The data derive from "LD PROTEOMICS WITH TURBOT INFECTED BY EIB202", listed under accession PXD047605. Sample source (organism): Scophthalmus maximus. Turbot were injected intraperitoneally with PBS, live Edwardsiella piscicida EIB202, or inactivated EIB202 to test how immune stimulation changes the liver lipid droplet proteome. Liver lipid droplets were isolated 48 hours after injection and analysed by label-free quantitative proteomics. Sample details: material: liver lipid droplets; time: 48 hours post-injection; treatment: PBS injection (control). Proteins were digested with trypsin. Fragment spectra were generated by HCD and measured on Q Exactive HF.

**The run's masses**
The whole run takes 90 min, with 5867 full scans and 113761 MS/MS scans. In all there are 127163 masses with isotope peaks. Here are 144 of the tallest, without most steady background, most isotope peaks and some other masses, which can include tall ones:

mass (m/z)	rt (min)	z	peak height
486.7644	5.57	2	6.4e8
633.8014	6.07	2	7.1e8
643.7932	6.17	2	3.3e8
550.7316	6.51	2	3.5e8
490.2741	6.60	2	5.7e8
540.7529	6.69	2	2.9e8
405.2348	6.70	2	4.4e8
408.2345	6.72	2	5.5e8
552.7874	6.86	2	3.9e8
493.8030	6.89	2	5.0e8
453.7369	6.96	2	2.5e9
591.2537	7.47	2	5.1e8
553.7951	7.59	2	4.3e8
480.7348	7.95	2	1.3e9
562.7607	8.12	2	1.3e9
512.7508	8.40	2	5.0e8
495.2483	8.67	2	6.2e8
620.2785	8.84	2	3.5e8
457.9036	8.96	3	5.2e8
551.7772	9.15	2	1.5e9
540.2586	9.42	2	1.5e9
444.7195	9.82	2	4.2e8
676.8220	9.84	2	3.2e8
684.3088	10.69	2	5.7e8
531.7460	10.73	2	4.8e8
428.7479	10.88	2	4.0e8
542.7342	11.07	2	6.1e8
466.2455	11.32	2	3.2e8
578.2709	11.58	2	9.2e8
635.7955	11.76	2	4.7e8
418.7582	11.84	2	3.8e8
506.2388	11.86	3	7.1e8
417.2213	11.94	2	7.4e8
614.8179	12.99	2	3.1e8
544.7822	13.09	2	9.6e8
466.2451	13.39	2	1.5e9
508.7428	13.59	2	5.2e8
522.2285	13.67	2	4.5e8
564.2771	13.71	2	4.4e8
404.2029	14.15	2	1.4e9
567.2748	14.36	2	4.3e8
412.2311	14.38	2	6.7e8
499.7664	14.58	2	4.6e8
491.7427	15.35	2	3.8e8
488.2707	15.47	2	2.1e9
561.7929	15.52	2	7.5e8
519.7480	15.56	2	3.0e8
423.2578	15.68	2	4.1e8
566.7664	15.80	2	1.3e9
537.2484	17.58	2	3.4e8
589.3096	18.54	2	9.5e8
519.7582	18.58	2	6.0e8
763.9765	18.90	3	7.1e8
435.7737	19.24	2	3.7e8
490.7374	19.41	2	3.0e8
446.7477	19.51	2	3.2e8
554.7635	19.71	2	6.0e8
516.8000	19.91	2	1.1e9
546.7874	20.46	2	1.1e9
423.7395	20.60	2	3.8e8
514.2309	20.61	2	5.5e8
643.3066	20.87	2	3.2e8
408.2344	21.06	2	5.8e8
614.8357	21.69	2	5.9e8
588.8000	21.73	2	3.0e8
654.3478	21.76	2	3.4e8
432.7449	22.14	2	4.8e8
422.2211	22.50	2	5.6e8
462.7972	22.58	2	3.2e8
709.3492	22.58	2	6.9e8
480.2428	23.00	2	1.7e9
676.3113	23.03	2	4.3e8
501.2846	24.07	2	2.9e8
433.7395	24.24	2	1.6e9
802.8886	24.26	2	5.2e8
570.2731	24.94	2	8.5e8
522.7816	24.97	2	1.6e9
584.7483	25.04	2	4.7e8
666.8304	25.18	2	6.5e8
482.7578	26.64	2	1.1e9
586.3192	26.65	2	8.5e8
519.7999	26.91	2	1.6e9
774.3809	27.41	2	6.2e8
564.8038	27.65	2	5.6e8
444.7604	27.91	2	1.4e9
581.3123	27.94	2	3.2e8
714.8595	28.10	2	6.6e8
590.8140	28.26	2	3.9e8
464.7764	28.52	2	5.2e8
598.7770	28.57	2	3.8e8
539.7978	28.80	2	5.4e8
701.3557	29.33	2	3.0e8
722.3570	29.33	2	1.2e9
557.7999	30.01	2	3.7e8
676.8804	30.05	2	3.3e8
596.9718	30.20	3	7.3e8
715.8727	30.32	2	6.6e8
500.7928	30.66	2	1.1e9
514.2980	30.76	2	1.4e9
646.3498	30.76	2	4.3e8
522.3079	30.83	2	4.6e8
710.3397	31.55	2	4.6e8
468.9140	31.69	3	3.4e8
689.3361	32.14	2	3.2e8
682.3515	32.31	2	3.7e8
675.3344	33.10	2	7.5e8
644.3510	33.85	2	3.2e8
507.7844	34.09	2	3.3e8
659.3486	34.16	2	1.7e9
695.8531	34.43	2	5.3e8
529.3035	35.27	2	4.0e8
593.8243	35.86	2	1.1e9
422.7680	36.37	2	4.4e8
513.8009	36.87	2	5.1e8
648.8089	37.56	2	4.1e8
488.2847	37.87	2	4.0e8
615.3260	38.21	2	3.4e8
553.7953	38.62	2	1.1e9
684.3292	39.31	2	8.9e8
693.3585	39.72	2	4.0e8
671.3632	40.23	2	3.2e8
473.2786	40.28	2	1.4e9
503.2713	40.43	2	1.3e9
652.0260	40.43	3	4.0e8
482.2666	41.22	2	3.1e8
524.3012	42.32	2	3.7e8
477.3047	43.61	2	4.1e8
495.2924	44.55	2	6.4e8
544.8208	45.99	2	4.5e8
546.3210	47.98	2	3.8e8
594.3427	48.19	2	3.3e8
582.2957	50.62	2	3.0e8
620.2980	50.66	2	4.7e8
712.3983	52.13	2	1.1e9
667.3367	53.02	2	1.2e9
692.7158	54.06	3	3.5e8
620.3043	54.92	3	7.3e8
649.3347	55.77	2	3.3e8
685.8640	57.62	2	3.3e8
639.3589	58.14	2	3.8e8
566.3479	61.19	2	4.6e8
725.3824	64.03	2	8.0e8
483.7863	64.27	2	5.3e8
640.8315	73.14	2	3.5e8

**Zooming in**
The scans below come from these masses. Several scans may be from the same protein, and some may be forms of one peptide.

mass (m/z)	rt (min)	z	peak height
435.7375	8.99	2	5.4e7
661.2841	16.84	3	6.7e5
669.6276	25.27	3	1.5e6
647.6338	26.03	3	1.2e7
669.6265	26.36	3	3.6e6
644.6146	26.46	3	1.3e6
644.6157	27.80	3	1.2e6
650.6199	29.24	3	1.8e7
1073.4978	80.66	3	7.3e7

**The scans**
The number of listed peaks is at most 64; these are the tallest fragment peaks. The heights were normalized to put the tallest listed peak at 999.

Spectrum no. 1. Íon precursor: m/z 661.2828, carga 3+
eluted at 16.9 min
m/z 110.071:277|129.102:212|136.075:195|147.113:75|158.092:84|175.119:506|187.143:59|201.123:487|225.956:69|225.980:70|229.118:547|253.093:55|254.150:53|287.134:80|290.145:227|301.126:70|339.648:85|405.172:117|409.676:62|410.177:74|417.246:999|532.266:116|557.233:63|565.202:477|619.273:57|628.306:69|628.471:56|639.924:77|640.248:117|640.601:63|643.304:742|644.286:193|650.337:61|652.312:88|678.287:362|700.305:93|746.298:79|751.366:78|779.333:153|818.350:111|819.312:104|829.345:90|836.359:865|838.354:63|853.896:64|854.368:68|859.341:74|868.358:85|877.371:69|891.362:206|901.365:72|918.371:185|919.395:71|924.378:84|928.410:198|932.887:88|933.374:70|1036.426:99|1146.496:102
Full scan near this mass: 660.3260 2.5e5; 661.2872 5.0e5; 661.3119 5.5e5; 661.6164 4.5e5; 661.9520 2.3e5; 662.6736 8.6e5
Annotation: 175.119 (y1), 290.145 (y2), 405.172 (y3), 565.202 (y4), 678.287 (y5), 339.648 (y5^2), 779.333 (y6), 836.359 (y7), 746.298 (y12^2), 877.371 (y14^2), 229.118 (b2), 628.306 (b5), 928.410 (b8), 1146.496 (b9), 158.092 (y1-17), 818.350 (y7-18), 409.676 (y7-18^2), 1036.426 (y8-18), 819.312 (y13-17^2), 868.358 (y14-18^2), 932.887 (y15-18^2), 933.374 (y15-17^2), 201.123 (a2), 253.093 (int(HD)), 110.071 (immonium H), 136.075 (immonium Y)
Peptide call: VEVYHDGQW[+31.9898]GTIC[+57.0215]DDR - probable, 90%

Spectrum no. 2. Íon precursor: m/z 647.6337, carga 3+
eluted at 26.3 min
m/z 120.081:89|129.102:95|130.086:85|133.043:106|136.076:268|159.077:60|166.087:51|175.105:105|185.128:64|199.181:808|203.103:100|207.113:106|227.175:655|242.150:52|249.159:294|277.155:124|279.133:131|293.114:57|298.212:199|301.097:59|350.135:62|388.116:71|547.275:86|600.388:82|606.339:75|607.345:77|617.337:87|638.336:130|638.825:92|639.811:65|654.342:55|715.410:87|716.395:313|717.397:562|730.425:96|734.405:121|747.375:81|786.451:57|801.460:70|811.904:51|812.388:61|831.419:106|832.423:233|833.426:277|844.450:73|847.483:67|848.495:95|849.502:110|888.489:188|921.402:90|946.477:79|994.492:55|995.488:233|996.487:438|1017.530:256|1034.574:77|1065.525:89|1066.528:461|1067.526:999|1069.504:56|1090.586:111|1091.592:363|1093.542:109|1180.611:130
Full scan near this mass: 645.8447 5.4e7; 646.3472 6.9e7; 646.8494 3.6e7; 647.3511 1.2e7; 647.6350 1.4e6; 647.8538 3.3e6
Annotation: 600.388 (y5), 715.410 (y6), 786.451 (y7), 946.477 (y8), 1093.542 (y9), 547.275 (y9^2), 654.342 (y11^2), 747.375 (y13^2), 811.904 (y14^2), 159.077 (b2), 301.097 (b3-18), 120.081 (immonium F), 133.043 (immonium C(cam))
Peptide call: ASC[+57.0215]EDATIFC[+57.0215]AN[+0.9840]SKPIR - probable, 90%

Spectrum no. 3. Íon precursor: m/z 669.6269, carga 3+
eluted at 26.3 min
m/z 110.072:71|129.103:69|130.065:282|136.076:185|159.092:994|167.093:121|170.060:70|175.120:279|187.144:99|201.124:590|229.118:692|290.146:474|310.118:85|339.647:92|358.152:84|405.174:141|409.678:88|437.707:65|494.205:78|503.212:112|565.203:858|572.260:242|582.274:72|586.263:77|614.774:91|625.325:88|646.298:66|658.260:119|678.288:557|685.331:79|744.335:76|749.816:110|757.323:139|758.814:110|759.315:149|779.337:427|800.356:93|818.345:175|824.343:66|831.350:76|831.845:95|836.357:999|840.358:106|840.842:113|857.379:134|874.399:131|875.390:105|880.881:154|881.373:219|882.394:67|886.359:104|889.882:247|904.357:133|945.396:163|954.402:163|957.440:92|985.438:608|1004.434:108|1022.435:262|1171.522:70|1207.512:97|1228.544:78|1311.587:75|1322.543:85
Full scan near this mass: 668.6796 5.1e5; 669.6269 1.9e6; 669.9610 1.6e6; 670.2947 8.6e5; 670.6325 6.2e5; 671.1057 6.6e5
Compared with scan 1, this peptide measures about 25.03 Da heavier. Recurring here: scan 1's y1, y2, y3, y4, y5, y5^2, y6 and y7. Shifted by that mass, divided by the ion's charge: that scan's b9 to 1171.522, y12^2 to 758.814, y14^2 to 889.882.
Annotation: 175.120 (y1), 290.146 (y2), 405.174 (y3), 565.203 (y4), 678.288 (y5), 339.647 (y5^2), 779.337 (y6), 836.357 (y7), 1022.435 (y8), 1207.512 (y10), 1322.543 (y11), 758.814 (y12^2), 889.882 (y14^2), 954.402 (y15^2), 229.118 (b2), 685.331 (b5), 800.356 (b6), 857.379 (b7), 985.438 (b8), 1171.522 (b9), 586.263 (b9^2), 1228.544 (b10), 614.774 (b10^2), 818.345 (y7-18), 409.678 (y7-18^2), 1004.434 (y8-18), 503.212 (y8-17^2), 749.816 (y12-18^2), 880.881 (y14-18^2), 881.373 (y14-17^2), 945.396 (y15-18^2), 1311.587 (b11-18), 201.124 (a2), 957.440 (a8), 358.152 (int(YH[+57.0215])), 110.072 (immonium H), 136.076 (immonium Y), 159.092 (immonium W), 759.315 (y12^2 iso1)
Peptide call: VEVYH[+57.0215]DGQWGTIC[+57.0215]DDR - probable, 90%

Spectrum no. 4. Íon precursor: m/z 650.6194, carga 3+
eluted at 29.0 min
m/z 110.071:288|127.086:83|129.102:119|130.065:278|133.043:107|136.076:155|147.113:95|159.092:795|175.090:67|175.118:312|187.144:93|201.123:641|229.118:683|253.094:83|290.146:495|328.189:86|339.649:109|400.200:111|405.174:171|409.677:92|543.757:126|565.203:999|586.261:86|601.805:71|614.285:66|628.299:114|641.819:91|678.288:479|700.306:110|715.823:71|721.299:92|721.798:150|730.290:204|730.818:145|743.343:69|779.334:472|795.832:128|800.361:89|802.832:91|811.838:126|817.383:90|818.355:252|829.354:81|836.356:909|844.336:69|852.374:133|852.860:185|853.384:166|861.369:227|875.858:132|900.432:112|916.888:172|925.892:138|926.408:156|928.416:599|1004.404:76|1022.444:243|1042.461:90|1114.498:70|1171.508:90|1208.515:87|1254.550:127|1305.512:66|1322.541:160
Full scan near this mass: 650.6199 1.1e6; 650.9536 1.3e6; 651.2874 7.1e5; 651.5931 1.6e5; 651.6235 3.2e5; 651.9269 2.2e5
Against scan 3, this peptide measures about 57.02 Da lighter. Shared peaks include scan 3's y3, y4, y5, y5^2, y6, y7, y8 and y11. Shifted by that mass: that scan's b6 to 743.343, b7 to 800.361, b8 to 928.416, b9 to 1114.498, b10 to 1171.508.
Annotation: 175.118 (y1), 290.146 (y2), 405.174 (y3), 565.203 (y4), 678.288 (y5), 339.649 (y5^2), 779.334 (y6), 836.356 (y7), 1022.444 (y8), 1322.541 (y11), 811.838 (y13^2), 861.369 (y14^2), 925.892 (y15^2), 229.118 (b2), 328.189 (b3), 743.343 (b6), 800.361 (b7), 928.416 (b8), 1114.498 (b9), 1171.508 (b10), 586.261 (b10^2), 818.355 (y7-18), 409.677 (y7-18^2), 1305.512 (y11-17), 721.299 (y12-18^2), 721.798 (y12-17^2), 802.832 (y13-18^2), 852.374 (y14-18^2), 852.860 (y14-17^2), 916.888 (y15-18^2), 1254.550 (b11-18), 201.123 (a2), 253.094 (int(HD)), 400.200 (int(VYH)), 110.071 (immonium H), 133.043 (immonium C(cam)), 136.076 (immonium Y), 159.092 (immonium W)
Peptide call: VEVYHDGQWGTIC[+57.0215]DDR - confident, 99%

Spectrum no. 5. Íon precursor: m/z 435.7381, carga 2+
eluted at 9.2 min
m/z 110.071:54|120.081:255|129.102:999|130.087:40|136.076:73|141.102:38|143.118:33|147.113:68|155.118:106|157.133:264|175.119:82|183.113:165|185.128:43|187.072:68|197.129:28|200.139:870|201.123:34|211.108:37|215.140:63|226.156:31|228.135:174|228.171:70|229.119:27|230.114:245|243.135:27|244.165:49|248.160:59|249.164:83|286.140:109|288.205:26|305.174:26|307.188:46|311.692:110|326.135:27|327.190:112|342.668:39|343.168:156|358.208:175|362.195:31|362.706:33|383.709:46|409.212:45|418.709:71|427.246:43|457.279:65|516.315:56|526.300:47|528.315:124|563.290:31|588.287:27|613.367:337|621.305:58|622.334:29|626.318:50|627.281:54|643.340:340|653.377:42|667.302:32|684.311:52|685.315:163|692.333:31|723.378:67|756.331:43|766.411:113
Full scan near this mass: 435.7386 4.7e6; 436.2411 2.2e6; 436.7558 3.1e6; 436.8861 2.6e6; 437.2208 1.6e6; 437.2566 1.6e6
Annotation: 230.114 (y2), 358.208 (y3), 457.279 (y4), 528.315 (y5), 643.340 (y6), 228.135 (b2), 343.168 (b3), 626.318 (y6-17), 211.108 (b2-17), 326.135 (b3-17), 200.139 (a2), 286.140 (int(DAV))
Peptide call: NLDAVKPN - confident, 98%

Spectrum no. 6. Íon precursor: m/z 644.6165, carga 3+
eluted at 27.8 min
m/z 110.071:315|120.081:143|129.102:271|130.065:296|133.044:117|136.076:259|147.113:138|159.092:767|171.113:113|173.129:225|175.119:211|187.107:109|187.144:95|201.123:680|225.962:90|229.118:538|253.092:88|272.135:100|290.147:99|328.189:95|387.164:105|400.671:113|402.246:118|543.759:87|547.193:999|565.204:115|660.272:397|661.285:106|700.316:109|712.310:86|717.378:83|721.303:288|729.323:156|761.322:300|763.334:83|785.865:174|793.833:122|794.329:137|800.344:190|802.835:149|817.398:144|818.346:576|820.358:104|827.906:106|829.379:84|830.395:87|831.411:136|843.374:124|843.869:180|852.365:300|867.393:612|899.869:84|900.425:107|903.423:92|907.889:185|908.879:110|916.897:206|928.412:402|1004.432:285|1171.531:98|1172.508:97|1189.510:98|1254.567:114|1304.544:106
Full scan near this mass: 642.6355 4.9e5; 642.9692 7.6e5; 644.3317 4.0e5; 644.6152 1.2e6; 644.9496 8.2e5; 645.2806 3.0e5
Annotation: -
Peptide call: no peptide assigned

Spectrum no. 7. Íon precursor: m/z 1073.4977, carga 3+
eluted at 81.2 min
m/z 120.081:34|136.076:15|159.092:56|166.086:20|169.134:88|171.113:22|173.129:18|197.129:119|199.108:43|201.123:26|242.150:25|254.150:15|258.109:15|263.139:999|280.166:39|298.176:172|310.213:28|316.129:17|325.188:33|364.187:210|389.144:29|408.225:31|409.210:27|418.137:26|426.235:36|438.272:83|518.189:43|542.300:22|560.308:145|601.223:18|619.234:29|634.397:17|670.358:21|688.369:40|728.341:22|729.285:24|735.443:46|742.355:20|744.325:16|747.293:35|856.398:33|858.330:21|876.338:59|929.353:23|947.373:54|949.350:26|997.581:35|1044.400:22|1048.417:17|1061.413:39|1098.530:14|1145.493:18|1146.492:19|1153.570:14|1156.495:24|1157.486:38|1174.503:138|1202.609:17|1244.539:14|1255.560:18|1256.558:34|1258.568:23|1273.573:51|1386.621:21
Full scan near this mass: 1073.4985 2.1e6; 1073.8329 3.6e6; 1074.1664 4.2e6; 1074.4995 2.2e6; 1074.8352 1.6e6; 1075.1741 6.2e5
Annotation: 166.086 (y1), 263.139 (y2), 364.187 (y3), 560.308 (y5), 688.369 (y6), 997.581 (y9), 389.144 (b3), 518.189 (b4), 619.234 (b5), 747.293 (b6), 876.338 (b7), 947.373 (b8), 1061.413 (b9), 1174.503 (b10), 1273.573 (b11), 542.300 (y5-18), 670.358 (y6-18), 601.223 (b5-18), 729.285 (b6-18), 858.330 (b7-18), 1044.400 (b9-17), 1156.495 (b10-18), 1157.486 (b10-17), 1255.560 (b11-18), 169.134 (int(PV-28)), 171.113 (int(TP-28)), 173.129 (int(VT-28)), 197.129 (int(PV)), 199.108 (int(TP)), 201.123 (int(VT)), 242.150 (int(IQ)), 258.109 (int(QE)), 280.166 (int(PVT-18)), 298.176 (int(PVT)), 310.213 (int(PVI)), 316.129 (int(WE)), 325.188 (int(QPV)), 418.137 (int(C[+57.0215]QE)), 426.235 (int(QPVT)), 438.272 (int(PVIQ)), 634.397 (int(PVIQPV)), 120.081 (immonium F), 159.092 (immonium W)
Peptide call: SDWETQEANIVC[+57.0215]QEINC[+57.0215]GSPVIQPVTPF - confident, 99%

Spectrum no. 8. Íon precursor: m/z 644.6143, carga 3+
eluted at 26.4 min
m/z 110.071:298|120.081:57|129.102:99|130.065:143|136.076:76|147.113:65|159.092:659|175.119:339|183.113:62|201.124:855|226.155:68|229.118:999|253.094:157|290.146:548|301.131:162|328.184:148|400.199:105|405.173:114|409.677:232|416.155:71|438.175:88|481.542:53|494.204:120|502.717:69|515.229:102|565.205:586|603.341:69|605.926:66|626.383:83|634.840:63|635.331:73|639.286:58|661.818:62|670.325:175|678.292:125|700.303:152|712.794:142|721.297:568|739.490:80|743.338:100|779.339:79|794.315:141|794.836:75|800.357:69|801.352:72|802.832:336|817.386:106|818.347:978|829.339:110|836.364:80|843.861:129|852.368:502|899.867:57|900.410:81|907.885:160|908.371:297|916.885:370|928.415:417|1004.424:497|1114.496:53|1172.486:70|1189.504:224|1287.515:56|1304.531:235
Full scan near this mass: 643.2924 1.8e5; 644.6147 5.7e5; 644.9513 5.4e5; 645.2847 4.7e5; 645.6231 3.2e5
Relative to scan 4, the neutral mass is about 18.02 Da lighter. The peaks in common include that scan's b7, b8, b9, y1, y2, y3, y4 and y5. Moved by the same mass, divided by the ion's charge: scan 4's y7 to 818.347, y8 to 1004.424, y11 to 1304.531, y13^2 to 802.832, y14^2 to 852.368.
Annotation: 175.119 (y1), 290.146 (y2), 405.173 (y3), 565.205 (y4), 678.292 (y5), 818.347 (y7), 409.677 (y7^2), 1004.424 (y8), 502.717 (y8^2), 1189.504 (y10), 1304.531 (y11), 721.297 (y12^2), 802.832 (y13^2), 852.368 (y14^2), 916.885 (y15^2), 229.118 (b2), 328.184 (b3), 743.338 (b6), 800.357 (b7), 928.415 (b8), 1114.496 (b9), 494.204 (y8-17^2), 1172.486 (y10-17), 1287.515 (y11-17), 712.794 (y12-17^2), 794.315 (y13-17^2), 907.885 (y15-18^2), 908.371 (y15-17^2), 201.124 (a2), 253.094 (int(HD)), 301.131 (int(YH)), 400.199 (int(VYH)), 416.155 (int(YHD)), 438.175 (int(HDGQ)), 515.229 (int(VYHD)), 110.071 (immonium H), 136.076 (immonium Y), 159.092 (immonium W)
Peptide call: VEVYHDGQWGT[-18.0106]IC[+57.0215]DDR - likely, 70%; or other - unlikely, 30%

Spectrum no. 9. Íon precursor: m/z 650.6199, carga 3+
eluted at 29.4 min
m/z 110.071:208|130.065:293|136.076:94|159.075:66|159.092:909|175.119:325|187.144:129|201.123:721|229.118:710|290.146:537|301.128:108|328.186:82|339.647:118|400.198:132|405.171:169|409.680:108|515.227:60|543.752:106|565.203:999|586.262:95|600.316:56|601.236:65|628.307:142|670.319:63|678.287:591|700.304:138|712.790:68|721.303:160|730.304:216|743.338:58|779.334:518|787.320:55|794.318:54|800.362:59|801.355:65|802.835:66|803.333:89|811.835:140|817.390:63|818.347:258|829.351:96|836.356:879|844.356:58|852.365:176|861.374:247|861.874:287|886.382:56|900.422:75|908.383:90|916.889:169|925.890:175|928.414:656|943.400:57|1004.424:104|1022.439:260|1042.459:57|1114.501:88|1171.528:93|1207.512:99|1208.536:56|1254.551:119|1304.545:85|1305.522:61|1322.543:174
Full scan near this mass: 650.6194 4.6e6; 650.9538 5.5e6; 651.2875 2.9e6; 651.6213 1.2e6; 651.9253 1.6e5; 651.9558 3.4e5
The same precursor as scan 4 and at about the same time. Shared peaks include that scan's y5^2, y6, y7, y8, y11, y13^2, y14^2 and y15^2.
Annotation: 175.119 (y1), 290.146 (y2), 405.171 (y3), 565.203 (y4), 678.287 (y5), 339.647 (y5^2), 779.334 (y6), 836.356 (y7), 1022.439 (y8), 1207.512 (y10), 1322.543 (y11), 730.304 (y12^2), 811.835 (y13^2), 861.374 (y14^2), 925.890 (y15^2), 229.118 (b2), 328.186 (b3), 628.307 (b5), 743.338 (b6), 800.362 (b7), 928.414 (b8), 1114.501 (b9), 1171.528 (b10), 586.262 (b10^2), 818.347 (y7-18), 409.680 (y7-18^2), 1004.424 (y8-18), 1304.545 (y11-18), 1305.522 (y11-17), 721.303 (y12-18^2), 802.835 (y13-18^2), 852.365 (y14-18^2), 916.889 (y15-18^2), 1254.551 (b11-18), 201.123 (a2), 600.316 (a5), 900.422 (a8), 159.075 (int(GT)), 301.128 (int(YH)), 400.198 (int(VYH)), 515.227 (int(VYHD)), 110.071 (immonium H), 136.076 (immonium Y), 159.092 (immonium W), 803.333 (y13-18^2 iso1), 861.874 (y14^2 iso1)
Peptide call: VEVYHDGQWGTIC[+57.0215]DDR - confident, 99%

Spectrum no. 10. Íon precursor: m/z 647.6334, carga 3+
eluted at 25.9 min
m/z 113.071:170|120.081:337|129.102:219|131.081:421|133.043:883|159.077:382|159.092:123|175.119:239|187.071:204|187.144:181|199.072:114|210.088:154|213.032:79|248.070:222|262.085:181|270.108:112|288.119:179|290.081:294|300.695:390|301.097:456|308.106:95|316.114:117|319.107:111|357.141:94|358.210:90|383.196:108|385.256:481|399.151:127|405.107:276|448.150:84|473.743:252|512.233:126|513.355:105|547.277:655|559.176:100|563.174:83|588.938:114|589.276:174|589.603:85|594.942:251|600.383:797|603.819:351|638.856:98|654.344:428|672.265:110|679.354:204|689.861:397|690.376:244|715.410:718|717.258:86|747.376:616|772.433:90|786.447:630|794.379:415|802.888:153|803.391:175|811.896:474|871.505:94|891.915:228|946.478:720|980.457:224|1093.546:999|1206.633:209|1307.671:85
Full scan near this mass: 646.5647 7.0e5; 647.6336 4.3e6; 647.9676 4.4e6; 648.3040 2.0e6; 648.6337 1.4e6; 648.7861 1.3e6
The same precursor as scan 2 and at about the same time. The peaks in common include that scan's y6, y7, y8, y9, y9^2, y11^2, y13^2 and y14^2.
Annotation: 175.119 (y1), 385.256 (y3), 513.355 (y4), 600.383 (y5), 300.695 (y5^2), 715.410 (y6), 358.210 (y6^2), 786.447 (y7), 946.478 (y8), 473.743 (y8^2), 1093.546 (y9), 547.277 (y9^2), 1206.633 (y10), 603.819 (y10^2), 1307.671 (y11), 654.344 (y11^2), 689.861 (y12^2), 747.376 (y13^2), 811.896 (y14^2), 891.915 (y15^2), 594.942 (y15^3), 159.077 (b2), 319.107 (b3), 448.150 (b4), 563.174 (b5), 802.888 (y14-18^2), 301.097 (b3-18), 131.081 (a2), 187.071 (int(DA)), 248.070 (int(SC[+57.0215])), 262.085 (int(C[+57.0215]E-28)), 270.108 (int(DAT-18)), 288.119 (int(DAT)), 290.081 (int(C[+57.0215]E)), 308.106 (int(FC[+57.0215])), 316.114 (int(EDA)), 405.107 (int(C[+57.0215]ED)), 120.081 (immonium F), 133.043 (immonium C(cam)), 803.391 (y14-18^2 iso1)
Peptide call: ASC[+57.0215]EDATIFC[+57.0215]AN[+0.9840]SKPIR - confident, 99%

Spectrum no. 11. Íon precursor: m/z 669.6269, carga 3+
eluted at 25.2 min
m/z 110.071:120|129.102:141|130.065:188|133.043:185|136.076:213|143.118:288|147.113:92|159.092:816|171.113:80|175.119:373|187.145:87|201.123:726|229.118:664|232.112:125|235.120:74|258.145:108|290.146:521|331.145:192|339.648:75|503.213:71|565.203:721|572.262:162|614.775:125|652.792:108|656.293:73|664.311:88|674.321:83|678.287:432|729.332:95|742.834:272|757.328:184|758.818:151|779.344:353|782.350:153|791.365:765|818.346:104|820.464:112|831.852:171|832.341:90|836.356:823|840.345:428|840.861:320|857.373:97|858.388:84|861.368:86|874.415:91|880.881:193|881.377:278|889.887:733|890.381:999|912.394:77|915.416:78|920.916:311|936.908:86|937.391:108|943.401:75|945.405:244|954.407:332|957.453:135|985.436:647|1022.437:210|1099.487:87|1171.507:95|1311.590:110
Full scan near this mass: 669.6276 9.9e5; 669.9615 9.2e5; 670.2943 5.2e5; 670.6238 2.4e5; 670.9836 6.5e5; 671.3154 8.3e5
The same precursor as scan 3. Recurring here: that scan's y5, y5^2, y6, y7, y8, y12^2, y14^2 and y15^2.
Annotation: 175.119 (y1), 290.146 (y2), 565.203 (y4), 678.287 (y5), 339.648 (y5^2), 779.344 (y6), 836.356 (y7), 1022.437 (y8), 758.818 (y12^2), 840.345 (y13^2), 889.887 (y14^2), 954.407 (y15^2), 229.118 (b2), 857.373 (b7), 985.436 (b8), 1171.507 (b9), 614.775 (b10^2), 818.346 (y7-18), 503.213 (y8-17^2), 880.881 (y14-18^2), 881.377 (y14-17^2), 945.405 (y15-18^2), 782.350 (b6-18), 1311.590 (b11-18), 656.293 (b11-18^2), 201.123 (a2), 110.071 (immonium H), 133.043 (immonium C(cam)), 136.076 (immonium Y), 159.092 (immonium W), 890.381 (y14^2 iso1)
Peptide call: VEVYH[+57.0215]DGQWGTIC[+57.0215]DDR - likely, 65%; or VEVYHD[+57.0215]GQWGTIC[+57.0215]DDR - unlikely, 10%; or other - unlikely, 25%
These differ only in where the modification sits.

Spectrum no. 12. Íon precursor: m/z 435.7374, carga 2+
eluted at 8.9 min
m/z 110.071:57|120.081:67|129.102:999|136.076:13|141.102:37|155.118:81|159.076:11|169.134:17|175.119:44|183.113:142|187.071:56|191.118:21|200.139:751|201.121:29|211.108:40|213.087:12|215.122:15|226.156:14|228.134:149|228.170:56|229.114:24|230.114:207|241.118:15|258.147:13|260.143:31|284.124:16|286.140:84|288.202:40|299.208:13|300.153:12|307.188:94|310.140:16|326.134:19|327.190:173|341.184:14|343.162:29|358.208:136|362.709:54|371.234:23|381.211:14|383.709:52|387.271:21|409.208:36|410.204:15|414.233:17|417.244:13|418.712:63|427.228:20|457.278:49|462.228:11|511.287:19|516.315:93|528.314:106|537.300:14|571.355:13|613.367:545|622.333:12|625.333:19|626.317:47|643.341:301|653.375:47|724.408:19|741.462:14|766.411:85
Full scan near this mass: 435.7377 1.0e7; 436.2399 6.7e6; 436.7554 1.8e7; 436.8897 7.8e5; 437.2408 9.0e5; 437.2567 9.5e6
Same precursor as scan 5 and at about the same time. Recurring here: scan 5's b2, b3, y2, y3, y4, y5 and y6.
Annotation: 230.114 (y2), 358.208 (y3), 457.278 (y4), 528.314 (y5), 643.341 (y6), 228.134 (b2), 343.162 (b3), 213.087 (y2-17), 341.184 (y3-17), 511.287 (y5-17), 625.333 (y6-18), 626.317 (y6-17), 211.108 (b2-17), 326.134 (b3-17), 200.139 (a2), 427.228 (precursor-17^2), 286.140 (int(DAV)), 299.208 (int(AVK)), 300.153 (int(LDA)), 414.233 (int(DAVK))
Peptide call: NLDAVKPN - confident, 99%

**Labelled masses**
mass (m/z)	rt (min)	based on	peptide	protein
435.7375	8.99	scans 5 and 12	NLDAVKPN	Soluble scavenger receptor cysteine-rich domain-containing protein SSC5D (A0A2U9CTD0)
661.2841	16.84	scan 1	VEVYHDGQW[+31.9898]GTIC[+57.0215]DDR	Soluble scavenger receptor cysteine-rich domain-containing protein SSC5D (A0A2U9CTD0)
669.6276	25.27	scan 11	VEVYH[+57.0215]DGQWGTIC[+57.0215]DDR (uncertain)	Soluble scavenger receptor cysteine-rich domain-containing protein SSC5D (A0A2U9CTD0), if the peptide is right
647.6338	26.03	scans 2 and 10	ASC[+57.0215]EDATIFC[+57.0215]AN[+0.9840]SKPIR	Soluble scavenger receptor cysteine-rich domain-containing protein SSC5D (A0A2U9CTD0)
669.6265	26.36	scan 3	VEVYH[+57.0215]DGQWGTIC[+57.0215]DDR	Soluble scavenger receptor cysteine-rich domain-containing protein SSC5D (A0A2U9CTD0)
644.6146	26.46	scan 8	VEVYHDGQWGT[-18.0106]IC[+57.0215]DDR (uncertain)	Soluble scavenger receptor cysteine-rich domain-containing protein SSC5D (A0A2U9CTD0), if the peptide is right
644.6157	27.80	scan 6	unknown	-
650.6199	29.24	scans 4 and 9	VEVYHDGQWGTIC[+57.0215]DDR	Soluble scavenger receptor cysteine-rich domain-containing protein SSC5D (A0A2U9CTD0)
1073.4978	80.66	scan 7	SDWETQEANIVC[+57.0215]QEINC[+57.0215]GSPVIQPVTPF	Soluble scavenger receptor cysteine-rich domain-containing protein SSC5D (A0A2U9CTD0)

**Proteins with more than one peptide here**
- Scans 1, 2, 3, 4, 5, 7, 9, 10 and 12: 4 peptides of Soluble scavenger receptor cysteine-rich domain-containing protein SSC5D (SMAX5B_008157, A0A2U9CTD0). These scans cover residues 386-413, 419-426, 444-460 and 472-487 of its 1497 residues. Scans 8 and 11 may belong here too.